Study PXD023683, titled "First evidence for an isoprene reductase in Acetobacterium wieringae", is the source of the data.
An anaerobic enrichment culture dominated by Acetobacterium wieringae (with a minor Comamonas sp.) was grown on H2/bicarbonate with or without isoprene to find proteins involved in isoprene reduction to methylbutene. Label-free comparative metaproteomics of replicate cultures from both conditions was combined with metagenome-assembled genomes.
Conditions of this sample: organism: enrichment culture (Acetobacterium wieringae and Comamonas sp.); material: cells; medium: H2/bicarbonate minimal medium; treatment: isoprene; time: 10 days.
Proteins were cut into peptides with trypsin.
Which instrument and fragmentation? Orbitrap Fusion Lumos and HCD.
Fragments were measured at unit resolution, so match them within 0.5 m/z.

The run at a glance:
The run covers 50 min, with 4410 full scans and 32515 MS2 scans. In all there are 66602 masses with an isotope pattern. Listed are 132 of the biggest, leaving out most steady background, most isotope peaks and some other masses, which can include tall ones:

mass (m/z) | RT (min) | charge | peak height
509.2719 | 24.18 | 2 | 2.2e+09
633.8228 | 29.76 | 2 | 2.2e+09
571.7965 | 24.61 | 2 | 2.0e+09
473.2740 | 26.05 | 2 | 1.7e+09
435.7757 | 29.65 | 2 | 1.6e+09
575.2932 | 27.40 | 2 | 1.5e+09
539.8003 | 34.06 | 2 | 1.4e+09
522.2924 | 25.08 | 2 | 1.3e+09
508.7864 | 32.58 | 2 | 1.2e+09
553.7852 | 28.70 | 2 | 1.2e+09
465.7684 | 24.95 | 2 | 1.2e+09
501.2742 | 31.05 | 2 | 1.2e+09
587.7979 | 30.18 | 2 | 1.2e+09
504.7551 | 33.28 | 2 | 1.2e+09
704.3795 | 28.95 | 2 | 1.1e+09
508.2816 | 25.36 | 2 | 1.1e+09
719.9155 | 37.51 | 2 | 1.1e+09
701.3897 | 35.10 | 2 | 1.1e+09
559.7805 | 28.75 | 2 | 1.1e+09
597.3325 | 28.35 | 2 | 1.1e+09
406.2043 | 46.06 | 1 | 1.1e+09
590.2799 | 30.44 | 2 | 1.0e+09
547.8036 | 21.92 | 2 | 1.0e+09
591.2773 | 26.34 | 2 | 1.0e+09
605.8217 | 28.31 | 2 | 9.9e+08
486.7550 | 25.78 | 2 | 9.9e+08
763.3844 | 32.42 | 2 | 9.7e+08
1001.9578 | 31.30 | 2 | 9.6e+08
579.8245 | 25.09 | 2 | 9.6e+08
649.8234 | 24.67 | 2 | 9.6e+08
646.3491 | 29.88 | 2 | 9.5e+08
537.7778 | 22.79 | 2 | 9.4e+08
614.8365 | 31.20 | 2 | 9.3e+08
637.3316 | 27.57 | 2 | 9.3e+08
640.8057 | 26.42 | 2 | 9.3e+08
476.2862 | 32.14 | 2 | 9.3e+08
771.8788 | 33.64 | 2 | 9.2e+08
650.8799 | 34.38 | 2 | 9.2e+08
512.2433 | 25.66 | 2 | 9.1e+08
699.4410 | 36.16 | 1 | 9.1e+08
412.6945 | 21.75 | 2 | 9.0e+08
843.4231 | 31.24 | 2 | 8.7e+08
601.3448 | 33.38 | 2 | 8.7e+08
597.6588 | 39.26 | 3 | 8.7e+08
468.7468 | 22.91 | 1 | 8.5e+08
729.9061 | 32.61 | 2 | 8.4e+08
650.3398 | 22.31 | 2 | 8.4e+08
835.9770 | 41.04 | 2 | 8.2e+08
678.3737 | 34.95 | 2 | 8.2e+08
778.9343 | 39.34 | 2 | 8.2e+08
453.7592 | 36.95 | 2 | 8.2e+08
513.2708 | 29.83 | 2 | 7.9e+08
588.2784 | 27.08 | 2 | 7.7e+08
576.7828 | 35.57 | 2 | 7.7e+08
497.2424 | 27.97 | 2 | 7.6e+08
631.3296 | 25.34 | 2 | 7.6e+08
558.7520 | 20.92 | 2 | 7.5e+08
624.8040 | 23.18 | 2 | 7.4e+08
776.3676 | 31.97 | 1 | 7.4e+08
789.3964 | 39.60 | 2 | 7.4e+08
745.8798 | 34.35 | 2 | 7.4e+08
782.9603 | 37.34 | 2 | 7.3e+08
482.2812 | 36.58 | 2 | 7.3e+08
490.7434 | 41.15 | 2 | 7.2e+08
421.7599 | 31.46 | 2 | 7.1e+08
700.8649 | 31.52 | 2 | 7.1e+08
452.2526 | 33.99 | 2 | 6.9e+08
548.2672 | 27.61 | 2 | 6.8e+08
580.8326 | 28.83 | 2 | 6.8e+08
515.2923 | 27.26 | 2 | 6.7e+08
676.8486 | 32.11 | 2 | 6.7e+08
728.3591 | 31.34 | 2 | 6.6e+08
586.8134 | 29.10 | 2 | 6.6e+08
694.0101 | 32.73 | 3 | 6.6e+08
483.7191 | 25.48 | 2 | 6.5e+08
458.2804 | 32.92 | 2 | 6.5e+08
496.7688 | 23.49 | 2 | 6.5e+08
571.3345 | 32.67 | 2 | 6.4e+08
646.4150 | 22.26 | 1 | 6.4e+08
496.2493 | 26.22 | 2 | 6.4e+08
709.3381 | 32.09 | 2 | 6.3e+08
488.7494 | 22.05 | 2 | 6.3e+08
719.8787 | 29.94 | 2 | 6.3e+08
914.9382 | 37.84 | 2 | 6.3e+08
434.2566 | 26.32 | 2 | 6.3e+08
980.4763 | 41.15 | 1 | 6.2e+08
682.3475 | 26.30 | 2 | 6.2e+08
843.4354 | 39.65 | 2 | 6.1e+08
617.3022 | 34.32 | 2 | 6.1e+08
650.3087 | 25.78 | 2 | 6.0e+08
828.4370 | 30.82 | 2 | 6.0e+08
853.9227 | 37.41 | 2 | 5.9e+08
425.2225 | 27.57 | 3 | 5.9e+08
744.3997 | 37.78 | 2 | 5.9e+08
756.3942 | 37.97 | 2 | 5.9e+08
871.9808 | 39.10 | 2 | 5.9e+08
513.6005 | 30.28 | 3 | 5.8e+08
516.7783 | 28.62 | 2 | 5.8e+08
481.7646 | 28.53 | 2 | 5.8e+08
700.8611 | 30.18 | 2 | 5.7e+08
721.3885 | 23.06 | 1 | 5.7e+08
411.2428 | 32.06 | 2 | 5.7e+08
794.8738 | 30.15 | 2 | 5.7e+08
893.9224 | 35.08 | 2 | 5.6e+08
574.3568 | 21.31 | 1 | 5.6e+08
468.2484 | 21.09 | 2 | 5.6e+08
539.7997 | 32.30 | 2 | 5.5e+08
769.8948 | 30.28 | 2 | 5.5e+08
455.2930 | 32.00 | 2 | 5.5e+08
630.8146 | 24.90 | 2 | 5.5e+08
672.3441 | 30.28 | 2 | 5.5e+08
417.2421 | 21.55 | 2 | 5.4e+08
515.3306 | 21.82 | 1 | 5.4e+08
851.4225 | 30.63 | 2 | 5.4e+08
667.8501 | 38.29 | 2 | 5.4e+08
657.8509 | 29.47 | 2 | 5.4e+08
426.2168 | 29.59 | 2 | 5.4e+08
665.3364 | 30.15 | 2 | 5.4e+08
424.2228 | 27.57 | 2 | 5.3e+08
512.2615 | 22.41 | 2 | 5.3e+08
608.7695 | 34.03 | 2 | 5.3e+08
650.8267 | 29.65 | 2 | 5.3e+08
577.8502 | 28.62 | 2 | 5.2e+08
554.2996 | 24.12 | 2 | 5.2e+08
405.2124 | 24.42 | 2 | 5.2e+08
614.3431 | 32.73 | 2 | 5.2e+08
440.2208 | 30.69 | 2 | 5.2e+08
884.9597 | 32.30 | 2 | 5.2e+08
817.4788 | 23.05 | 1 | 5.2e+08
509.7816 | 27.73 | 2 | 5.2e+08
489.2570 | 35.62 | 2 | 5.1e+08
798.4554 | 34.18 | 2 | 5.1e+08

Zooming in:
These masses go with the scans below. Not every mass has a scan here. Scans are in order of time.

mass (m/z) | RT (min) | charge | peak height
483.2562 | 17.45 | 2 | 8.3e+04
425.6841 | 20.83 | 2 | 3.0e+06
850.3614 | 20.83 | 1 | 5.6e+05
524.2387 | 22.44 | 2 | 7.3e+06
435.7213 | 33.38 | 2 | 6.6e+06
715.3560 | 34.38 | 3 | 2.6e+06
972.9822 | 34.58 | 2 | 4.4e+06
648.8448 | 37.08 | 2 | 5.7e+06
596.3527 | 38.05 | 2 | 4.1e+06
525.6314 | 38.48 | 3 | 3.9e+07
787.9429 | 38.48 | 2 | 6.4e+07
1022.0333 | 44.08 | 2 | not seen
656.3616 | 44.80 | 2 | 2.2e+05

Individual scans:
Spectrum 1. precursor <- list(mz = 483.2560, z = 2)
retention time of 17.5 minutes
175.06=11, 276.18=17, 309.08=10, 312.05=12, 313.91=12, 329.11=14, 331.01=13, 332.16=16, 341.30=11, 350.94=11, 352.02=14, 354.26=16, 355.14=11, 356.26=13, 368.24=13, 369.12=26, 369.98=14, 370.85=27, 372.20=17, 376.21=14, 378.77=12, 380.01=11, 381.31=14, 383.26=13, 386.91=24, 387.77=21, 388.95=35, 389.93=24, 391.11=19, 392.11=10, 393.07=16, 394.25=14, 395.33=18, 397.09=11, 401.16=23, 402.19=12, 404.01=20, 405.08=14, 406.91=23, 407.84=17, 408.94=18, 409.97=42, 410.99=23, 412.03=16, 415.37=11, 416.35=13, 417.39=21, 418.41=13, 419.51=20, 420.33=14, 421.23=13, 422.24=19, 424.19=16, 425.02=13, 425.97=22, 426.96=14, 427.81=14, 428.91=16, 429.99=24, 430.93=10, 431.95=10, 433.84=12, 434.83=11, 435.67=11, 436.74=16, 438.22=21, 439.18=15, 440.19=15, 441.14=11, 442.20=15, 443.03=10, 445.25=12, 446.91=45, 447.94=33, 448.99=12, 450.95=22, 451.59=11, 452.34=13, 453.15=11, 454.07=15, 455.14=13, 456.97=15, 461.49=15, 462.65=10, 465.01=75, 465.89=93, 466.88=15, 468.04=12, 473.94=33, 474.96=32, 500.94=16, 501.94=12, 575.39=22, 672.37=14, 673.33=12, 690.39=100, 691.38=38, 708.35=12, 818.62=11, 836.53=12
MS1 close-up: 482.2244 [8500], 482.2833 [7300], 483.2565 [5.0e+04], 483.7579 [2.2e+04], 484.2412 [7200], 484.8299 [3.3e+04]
Candidate: FKN(deam)KDGQK
Confidence: 0.98
Annotated peaks: [(276.18, "b2"), (332.16, "y3"), (409.97, "y7^2+"), (446.91, "y4"), (473.94, "p-H2O^2+"), (575.39, "y5"), (690.39, "y6"), (818.62, "y7")]

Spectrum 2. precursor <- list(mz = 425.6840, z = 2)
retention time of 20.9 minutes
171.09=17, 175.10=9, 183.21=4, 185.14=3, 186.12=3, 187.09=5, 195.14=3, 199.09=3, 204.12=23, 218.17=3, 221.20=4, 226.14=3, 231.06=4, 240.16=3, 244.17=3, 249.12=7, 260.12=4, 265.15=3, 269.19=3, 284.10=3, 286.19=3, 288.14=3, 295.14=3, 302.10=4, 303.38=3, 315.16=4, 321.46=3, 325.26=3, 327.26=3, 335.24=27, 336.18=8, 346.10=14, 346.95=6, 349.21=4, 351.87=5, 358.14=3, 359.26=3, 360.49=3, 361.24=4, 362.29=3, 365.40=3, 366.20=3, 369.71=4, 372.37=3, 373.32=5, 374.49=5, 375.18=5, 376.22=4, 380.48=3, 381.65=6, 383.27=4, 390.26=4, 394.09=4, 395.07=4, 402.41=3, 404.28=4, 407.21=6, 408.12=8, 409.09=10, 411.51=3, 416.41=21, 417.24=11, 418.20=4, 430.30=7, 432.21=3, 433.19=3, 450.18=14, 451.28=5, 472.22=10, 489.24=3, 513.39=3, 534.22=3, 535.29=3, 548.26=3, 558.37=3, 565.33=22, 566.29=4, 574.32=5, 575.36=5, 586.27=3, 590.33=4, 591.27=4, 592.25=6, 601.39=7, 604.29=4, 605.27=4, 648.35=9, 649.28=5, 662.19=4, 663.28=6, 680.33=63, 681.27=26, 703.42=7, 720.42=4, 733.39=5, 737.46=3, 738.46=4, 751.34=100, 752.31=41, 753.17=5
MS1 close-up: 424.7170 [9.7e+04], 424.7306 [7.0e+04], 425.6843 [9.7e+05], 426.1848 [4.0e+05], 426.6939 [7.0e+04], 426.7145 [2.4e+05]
Candidate: VADDDMGK
Confidence: 0.99
Annotated peaks: [(171.09, "b2"), (204.12, "y2"), (286.19, "b3"), (335.24, "y3"), (450.18, "y4"), (451.28, "y4 iso1"), (565.33, "y5"), (566.29, "y5 iso1"), (680.33, "y6"), (681.27, "y6 iso1"), (751.34, "y7"), (752.31, "y7 iso1")]

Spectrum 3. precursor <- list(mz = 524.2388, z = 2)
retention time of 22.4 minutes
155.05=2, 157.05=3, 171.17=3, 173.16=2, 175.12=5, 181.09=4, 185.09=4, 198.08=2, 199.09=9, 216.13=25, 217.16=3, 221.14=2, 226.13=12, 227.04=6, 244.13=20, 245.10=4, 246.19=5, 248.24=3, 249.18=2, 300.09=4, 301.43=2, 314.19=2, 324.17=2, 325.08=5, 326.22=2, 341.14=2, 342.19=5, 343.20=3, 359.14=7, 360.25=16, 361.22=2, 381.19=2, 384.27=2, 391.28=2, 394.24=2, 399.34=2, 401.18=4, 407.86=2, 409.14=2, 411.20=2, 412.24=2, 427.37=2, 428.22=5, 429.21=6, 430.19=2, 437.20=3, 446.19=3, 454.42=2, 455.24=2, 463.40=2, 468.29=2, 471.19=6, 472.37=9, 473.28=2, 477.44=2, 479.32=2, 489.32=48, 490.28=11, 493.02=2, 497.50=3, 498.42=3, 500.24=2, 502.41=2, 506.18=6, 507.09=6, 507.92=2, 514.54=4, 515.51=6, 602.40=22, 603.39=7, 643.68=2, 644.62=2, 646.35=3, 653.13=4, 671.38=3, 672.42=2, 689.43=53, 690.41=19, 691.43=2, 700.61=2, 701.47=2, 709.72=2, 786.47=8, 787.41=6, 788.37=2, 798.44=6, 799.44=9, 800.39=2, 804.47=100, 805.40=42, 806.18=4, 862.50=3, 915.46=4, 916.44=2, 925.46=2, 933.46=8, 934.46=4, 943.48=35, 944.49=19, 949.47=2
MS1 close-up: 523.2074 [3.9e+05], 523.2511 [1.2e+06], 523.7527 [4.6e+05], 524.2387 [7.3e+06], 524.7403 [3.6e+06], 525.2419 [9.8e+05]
Candidate: NEDSIENAR
Confidence: 0.99
Annotated peaks: [(175.12, "y1"), (216.13, "a2"), (226.13, "b2-H2O"), (244.13, "b2"), (246.19, "y2"), (341.14, "b3-H2O"), (342.19, "b3-NH3"), (359.14, "b3"), (360.25, "y3"), (361.22, "y3 iso1"), (428.22, "b4-H2O"), (429.21, "b4-NH3"), (430.19, "b4-NH3 iso1"), (446.19, "b4"), (472.37, "y4-NH3"), (473.28, "y4-NH3 iso1"), (489.32, "y4"), (490.28, "y4 iso1"), (602.40, "y5"), (603.39, "y5 iso1"), (689.43, "y6"), (690.41, "y6 iso1"), (786.47, "y7-H2O"), (804.47, "y7"), (805.40, "y7 iso1"), (915.46, "y8-H2O"), (933.46, "y8"), (934.46, "y8 iso1")]

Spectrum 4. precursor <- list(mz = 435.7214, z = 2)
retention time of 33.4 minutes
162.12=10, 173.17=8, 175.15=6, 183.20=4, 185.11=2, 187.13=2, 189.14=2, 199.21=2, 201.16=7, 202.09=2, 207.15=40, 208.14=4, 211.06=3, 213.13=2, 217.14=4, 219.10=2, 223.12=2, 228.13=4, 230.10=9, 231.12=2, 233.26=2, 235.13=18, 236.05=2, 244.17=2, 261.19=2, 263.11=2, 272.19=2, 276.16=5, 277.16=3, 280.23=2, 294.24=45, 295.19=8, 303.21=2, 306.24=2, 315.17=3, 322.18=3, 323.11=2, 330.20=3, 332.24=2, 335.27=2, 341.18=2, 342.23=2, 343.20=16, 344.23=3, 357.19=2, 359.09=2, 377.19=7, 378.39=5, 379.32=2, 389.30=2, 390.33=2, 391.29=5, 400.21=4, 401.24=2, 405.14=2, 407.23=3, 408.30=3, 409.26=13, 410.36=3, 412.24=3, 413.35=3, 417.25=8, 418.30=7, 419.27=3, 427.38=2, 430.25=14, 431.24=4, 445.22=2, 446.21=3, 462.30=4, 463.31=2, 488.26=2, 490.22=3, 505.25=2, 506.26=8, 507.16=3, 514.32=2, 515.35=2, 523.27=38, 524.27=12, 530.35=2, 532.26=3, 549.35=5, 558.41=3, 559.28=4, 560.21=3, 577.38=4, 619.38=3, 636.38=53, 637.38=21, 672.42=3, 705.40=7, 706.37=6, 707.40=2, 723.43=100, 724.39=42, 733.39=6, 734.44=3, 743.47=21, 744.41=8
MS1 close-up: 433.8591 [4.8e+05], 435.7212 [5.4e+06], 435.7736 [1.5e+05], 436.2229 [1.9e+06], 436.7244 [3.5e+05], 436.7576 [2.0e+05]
Candidate: FSINDFK
Confidence: 0.99
Annotated peaks: [(207.15, "a2"), (217.14, "b2-H2O"), (235.13, "b2"), (294.24, "y2"), (330.20, "b3-H2O"), (391.29, "y3-H2O"), (409.26, "y3"), (410.36, "y3 iso1"), (445.22, "b4-NH3"), (462.30, "b4"), (505.25, "y4-H2O"), (506.26, "y4-NH3"), (507.16, "y4-NH3 iso1"), (523.27, "y4"), (524.27, "y4 iso1"), (559.28, "b5-H2O"), (577.38, "b5"), (619.38, "y5-NH3"), (636.38, "y5"), (637.38, "y5 iso1"), (705.40, "y6-H2O"), (723.43, "y6")]

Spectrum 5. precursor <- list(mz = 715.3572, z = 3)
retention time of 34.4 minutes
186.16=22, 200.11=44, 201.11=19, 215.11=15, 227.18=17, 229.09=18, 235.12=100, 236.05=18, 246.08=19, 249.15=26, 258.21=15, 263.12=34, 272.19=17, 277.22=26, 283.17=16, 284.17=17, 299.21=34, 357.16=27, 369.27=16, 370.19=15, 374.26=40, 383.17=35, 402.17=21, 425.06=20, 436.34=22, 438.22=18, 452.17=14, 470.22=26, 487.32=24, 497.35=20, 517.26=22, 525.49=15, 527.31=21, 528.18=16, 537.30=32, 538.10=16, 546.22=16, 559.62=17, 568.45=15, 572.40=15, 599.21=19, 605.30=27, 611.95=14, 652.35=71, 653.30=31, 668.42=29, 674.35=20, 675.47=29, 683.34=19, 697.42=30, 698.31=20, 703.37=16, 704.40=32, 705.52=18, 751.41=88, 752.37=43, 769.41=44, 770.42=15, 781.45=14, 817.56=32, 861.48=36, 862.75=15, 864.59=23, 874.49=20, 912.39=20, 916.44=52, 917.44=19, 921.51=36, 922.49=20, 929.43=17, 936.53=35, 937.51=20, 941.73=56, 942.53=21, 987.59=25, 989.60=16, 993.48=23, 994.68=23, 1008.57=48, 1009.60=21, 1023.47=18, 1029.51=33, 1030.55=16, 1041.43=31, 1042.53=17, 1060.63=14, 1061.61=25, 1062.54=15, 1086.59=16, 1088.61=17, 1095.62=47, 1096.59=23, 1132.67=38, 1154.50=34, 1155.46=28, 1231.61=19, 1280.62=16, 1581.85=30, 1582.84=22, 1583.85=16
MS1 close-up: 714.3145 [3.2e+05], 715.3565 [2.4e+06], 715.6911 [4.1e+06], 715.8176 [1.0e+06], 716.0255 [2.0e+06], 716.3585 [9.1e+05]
Candidate: YVDGKPEFLSSGIVDTTGMK
Confidence: 0.99
Annotated peaks: [(235.12, "a2"), (263.12, "b2"), (436.34, "y4"), (525.49, "b9^2+"), (537.30, "y5"), (652.35, "y6"), (653.30, "y6 iso1"), (697.42, "b13^2+"), (751.41, "y7"), (752.37, "y7 iso1"), (864.59, "y8"), (921.51, "y9"), (922.49, "y9 iso1"), (936.53, "b8"), (937.51, "b8 iso1"), (941.73, "y18^2+"), (1008.57, "y10"), (1009.60, "y10 iso1"), (1095.62, "y11"), (1096.59, "y11 iso1"), (1280.62, "b12"), (1581.85, "y15"), (1582.84, "y15 iso1")]

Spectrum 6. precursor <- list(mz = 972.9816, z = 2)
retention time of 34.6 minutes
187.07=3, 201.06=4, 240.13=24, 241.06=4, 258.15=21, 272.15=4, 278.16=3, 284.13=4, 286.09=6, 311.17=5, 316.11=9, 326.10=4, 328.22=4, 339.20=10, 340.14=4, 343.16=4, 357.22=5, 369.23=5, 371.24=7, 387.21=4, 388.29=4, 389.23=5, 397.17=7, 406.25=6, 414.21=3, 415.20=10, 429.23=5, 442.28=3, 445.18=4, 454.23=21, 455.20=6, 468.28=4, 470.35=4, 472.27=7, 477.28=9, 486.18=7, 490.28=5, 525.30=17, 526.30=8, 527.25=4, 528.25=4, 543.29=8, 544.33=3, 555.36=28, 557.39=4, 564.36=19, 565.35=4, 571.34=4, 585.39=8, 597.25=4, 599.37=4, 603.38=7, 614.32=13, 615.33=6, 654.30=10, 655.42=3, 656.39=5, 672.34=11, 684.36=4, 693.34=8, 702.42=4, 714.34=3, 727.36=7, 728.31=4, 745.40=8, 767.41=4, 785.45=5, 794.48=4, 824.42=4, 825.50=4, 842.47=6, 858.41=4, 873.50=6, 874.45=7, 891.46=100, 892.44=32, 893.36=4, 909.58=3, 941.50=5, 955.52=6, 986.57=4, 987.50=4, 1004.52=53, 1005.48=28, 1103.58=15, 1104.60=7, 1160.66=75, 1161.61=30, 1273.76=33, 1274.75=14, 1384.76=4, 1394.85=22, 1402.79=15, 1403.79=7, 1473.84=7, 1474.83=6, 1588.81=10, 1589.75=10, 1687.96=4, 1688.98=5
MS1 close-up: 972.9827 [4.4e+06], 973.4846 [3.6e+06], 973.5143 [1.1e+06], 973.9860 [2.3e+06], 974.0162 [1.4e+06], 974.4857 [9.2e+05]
Candidate: EQVDAELGVLPTESAQMK
Confidence: 0.99
Annotated peaks: [(240.13, "b2-H2O"), (258.15, "b2"), (278.16, "y2"), (339.20, "b3-H2O"), (357.22, "b3"), (388.29, "y3-H2O"), (389.23, "y3-NH3"), (406.25, "y3"), (454.23, "b4-H2O"), (472.27, "b4"), (477.28, "y4"), (525.30, "b5-H2O"), (543.29, "b5"), (544.33, "b5 iso1"), (564.36, "y5"), (565.35, "y5 iso1"), (654.30, "b6-H2O"), (672.34, "b6"), (693.34, "y6"), (767.41, "b7-H2O"), (785.45, "b7"), (794.48, "y7"), (824.42, "b8-H2O"), (842.47, "b8"), (873.50, "y8-H2O"), (874.45, "y8-NH3"), (891.46, "y8"), (892.44, "y8 iso1"), (941.50, "b9"), (986.57, "y9-H2O"), (1004.52, "y9"), (1005.48, "y9 iso1"), (1103.58, "y10"), (1104.60, "y10 iso1"), (1160.66, "y11"), (1161.61, "y11 iso1"), (1273.76, "y12"), (1274.75, "y12 iso1"), (1384.76, "y13-H2O"), (1402.79, "y13"), (1403.79, "y13 iso1"), (1473.84, "y14"), (1474.83, "y14 iso1"), (1588.81, "y15"), (1589.75, "y15 iso1"), (1687.96, "y16"), (1688.98, "y16 iso1")]

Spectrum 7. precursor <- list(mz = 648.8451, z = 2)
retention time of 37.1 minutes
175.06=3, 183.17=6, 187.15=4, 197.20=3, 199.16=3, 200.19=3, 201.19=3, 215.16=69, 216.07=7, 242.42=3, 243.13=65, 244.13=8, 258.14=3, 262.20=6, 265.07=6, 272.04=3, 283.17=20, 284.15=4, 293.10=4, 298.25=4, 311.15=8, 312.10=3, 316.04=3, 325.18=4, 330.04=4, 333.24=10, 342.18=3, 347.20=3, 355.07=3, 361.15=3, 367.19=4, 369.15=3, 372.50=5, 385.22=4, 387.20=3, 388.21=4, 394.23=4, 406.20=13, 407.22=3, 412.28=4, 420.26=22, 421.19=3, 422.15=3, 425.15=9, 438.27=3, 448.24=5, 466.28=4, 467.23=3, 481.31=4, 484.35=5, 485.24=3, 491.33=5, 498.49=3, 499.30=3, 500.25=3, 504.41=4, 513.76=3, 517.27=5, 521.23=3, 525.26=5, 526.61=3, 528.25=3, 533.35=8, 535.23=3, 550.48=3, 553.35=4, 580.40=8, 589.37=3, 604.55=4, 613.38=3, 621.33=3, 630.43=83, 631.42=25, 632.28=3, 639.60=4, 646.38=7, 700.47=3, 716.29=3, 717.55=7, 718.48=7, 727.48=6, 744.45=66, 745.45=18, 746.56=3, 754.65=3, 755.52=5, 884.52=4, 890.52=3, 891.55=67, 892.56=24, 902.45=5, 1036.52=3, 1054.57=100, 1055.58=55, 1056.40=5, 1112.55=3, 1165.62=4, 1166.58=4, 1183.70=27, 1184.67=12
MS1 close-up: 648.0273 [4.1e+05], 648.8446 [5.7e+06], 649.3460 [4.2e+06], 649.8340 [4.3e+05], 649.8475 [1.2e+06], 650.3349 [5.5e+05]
Candidate: LEYFNPLSSVK
Confidence: 0.99
Annotated peaks: [(215.16, "a2"), (243.13, "b2"), (333.24, "y3"), (388.21, "b3-H2O"), (406.20, "b3"), (407.22, "b3 iso1"), (420.26, "y4"), (421.19, "y4 iso1"), (525.26, "a4"), (533.35, "y5"), (535.23, "b4-H2O"), (553.35, "b4"), (613.38, "y6-NH3"), (630.43, "y6"), (631.42, "y6 iso1"), (744.45, "y7"), (745.45, "y7 iso1"), (891.55, "y8"), (892.56, "y8 iso1"), (1036.52, "y9-H2O"), (1054.57, "y9"), (1055.58, "y9 iso1"), (1165.62, "y10-H2O"), (1166.58, "y10-NH3"), (1183.70, "y10"), (1184.67, "y10 iso1")]

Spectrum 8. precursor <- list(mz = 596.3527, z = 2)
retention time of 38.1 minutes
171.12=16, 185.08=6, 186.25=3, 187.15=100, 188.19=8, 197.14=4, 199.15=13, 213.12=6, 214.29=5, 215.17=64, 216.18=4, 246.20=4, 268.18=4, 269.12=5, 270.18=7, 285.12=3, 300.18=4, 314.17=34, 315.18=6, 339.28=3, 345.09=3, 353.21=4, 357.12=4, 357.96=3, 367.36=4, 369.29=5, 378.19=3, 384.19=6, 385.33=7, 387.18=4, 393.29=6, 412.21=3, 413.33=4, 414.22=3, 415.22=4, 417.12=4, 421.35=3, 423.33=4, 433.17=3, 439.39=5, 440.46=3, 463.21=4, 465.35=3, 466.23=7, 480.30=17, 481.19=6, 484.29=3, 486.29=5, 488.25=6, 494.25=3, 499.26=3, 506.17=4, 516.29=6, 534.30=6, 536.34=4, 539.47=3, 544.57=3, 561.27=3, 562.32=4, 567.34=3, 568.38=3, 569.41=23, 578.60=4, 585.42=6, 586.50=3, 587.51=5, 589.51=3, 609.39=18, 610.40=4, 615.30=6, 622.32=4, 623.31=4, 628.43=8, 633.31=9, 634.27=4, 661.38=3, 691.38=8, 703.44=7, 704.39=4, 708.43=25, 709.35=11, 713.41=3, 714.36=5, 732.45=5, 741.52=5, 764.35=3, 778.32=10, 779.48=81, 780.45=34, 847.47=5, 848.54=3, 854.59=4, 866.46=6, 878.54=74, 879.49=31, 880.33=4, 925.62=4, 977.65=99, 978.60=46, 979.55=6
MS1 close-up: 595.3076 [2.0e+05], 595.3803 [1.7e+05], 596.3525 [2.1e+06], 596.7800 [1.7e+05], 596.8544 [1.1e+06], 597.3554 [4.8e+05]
Candidate: TIVVAVESFVK
Confidence: 0.99
Annotated peaks: [(187.15, "a2"), (197.14, "b2-H2O"), (215.17, "b2"), (246.20, "y2"), (314.17, "b3"), (385.33, "a4"), (393.29, "y3"), (413.33, "b4"), (480.30, "y4"), (481.19, "y4 iso1"), (484.29, "b5"), (609.39, "y5"), (610.40, "y5 iso1"), (691.38, "y6-NH3"), (708.43, "y6"), (709.35, "y6 iso1"), (779.48, "y7"), (780.45, "y7 iso1"), (878.54, "y8"), (879.49, "y8 iso1"), (977.65, "y9"), (978.60, "y9 iso1")]

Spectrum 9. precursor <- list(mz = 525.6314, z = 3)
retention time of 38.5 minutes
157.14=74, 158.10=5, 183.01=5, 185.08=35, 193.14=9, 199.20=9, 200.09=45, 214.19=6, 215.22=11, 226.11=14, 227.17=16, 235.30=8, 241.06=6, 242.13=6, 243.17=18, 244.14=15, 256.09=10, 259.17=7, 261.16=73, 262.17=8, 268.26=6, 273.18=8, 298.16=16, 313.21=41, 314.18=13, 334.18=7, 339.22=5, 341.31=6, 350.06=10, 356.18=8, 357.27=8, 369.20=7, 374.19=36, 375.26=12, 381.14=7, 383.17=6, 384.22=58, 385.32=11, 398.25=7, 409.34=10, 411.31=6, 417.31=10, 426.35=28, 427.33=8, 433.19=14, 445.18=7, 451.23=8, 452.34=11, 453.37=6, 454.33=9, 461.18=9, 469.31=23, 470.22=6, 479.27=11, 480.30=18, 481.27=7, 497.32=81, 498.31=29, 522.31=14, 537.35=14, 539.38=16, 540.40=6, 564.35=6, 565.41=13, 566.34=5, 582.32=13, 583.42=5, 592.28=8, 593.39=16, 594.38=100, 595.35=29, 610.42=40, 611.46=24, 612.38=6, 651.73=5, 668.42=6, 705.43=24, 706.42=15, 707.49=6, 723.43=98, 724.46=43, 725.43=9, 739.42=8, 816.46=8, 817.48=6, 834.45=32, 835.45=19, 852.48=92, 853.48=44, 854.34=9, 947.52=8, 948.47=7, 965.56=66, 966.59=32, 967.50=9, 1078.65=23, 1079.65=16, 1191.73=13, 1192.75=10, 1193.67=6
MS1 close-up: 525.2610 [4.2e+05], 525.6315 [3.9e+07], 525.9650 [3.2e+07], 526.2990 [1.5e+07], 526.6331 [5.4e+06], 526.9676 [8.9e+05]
Candidate: AIAQILLEEGYINK
Confidence: 0.99
Annotated peaks: [(157.14, "a2"), (185.08, "b2"), (243.17, "y2-H2O"), (256.09, "b3"), (261.16, "y2"), (356.18, "y3-H2O or a4"), (374.19, "y3"), (375.26, "y3 iso1"), (384.22, "b4"), (385.32, "b4 iso1"), (469.31, "a5"), (479.27, "b5-H2O"), (480.30, "b5-NH3"), (481.27, "b5-NH3 iso1"), (497.32, "b5"), (498.31, "b5 iso1"), (537.35, "y4"), (593.39, "b6-NH3"), (594.38, "y5"), (595.35, "y5 iso1"), (610.42, "b6"), (705.43, "y6-H2O or b7-H2O"), (723.43, "y6 or b7"), (852.48, "y7 or b8"), (947.52, "y8-H2O"), (965.56, "y8"), (966.59, "y8 iso1"), (1078.65, "y9"), (1079.65, "y9 iso1"), (1191.73, "y10"), (1192.75, "y10 iso1")]

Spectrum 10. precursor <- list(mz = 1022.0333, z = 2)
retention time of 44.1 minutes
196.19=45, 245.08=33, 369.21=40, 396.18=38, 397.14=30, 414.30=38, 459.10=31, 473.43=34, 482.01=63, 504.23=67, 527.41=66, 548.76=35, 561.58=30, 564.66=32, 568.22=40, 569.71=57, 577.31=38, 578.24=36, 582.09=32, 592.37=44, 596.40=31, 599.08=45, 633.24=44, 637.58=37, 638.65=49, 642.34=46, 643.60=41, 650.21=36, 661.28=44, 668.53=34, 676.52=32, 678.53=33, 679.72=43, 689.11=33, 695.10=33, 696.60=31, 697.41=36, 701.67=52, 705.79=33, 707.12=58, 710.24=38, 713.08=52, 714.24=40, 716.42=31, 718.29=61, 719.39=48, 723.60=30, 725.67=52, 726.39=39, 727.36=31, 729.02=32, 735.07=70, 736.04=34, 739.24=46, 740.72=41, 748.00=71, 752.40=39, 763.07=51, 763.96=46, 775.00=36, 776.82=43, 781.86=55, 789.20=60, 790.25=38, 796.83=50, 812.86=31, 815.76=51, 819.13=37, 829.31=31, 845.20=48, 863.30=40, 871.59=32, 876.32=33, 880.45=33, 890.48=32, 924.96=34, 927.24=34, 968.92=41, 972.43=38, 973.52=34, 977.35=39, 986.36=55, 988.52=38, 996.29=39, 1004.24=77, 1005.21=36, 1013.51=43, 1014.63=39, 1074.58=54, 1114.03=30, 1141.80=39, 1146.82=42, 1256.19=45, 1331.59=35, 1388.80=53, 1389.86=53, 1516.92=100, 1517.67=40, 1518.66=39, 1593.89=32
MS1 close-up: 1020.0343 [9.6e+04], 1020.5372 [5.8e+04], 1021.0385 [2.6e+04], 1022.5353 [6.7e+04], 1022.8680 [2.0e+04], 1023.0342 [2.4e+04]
Candidate: EIGNIGAGN(deam)AATALATILDEK
Confidence: 0.90
Annotated peaks: [(396.18, "b4-H2O"), (414.30, "b4"), (504.23, "y4"), (527.41, "b5"), (718.29, "y6"), (1074.58, "y10"), (1331.59, "y13"), (1388.80, "y14"), (1389.86, "y14 iso1"), (1516.92, "y16")]

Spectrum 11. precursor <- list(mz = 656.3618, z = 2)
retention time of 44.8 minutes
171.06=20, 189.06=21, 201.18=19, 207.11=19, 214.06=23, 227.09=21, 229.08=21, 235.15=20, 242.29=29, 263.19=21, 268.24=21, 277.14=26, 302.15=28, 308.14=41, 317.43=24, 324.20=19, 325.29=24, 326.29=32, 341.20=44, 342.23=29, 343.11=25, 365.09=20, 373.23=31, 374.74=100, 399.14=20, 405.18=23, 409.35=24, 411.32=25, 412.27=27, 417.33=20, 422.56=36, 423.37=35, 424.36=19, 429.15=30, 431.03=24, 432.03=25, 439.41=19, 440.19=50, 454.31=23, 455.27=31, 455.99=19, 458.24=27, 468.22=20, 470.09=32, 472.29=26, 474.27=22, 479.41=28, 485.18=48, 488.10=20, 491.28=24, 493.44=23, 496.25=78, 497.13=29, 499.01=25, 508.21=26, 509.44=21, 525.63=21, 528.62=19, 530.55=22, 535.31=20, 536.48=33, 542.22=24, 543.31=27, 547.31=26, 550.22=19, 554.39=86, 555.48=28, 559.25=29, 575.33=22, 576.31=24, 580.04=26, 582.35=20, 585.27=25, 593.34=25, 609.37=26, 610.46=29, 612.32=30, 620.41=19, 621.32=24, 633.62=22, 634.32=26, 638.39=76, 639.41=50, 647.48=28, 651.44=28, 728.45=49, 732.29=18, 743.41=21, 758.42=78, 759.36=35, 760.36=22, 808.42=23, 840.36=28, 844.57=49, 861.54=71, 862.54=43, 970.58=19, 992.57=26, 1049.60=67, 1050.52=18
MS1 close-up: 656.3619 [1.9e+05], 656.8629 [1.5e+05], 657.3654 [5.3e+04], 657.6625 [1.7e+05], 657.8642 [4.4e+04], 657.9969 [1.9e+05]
Candidate: QIVVNPPLMGLM
Confidence: 0.99
Annotated peaks: [(242.29, "b2"), (263.19, "y2"), (302.15, "y3-H2O"), (324.20, "b3-NH3"), (341.20, "b3"), (412.27, "a4"), (440.19, "b4"), (554.39, "b5"), (555.48, "b5 iso1"), (634.32, "b6-NH3"), (647.48, "p-H2O^2+"), (651.44, "b6"), (758.42, "y7"), (759.36, "y7 iso1"), (861.54, "b8"), (862.54, "b8 iso1"), (992.57, "b9"), (1049.60, "b10"), (1050.52, "b10 iso1")]

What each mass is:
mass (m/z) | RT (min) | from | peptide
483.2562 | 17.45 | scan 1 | FKN(deam)KDGQK
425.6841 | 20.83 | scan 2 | VADDDMGK
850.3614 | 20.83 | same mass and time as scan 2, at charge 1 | VADDDMGK
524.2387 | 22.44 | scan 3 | NEDSIENAR
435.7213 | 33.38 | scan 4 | FSINDFK
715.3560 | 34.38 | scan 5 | YVDGKPEFLSSGIVDTTGMK
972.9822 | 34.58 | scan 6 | EQVDAELGVLPTESAQMK
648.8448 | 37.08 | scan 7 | LEYFNPLSSVK
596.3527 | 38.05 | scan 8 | TIVVAVESFVK
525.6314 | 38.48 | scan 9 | AIAQILLEEGYINK
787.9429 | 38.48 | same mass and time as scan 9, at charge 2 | AIAQILLEEGYINK
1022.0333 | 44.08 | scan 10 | EIGNIGAGN(deam)AATALATILDEK
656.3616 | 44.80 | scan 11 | QIVVNPPLMGLM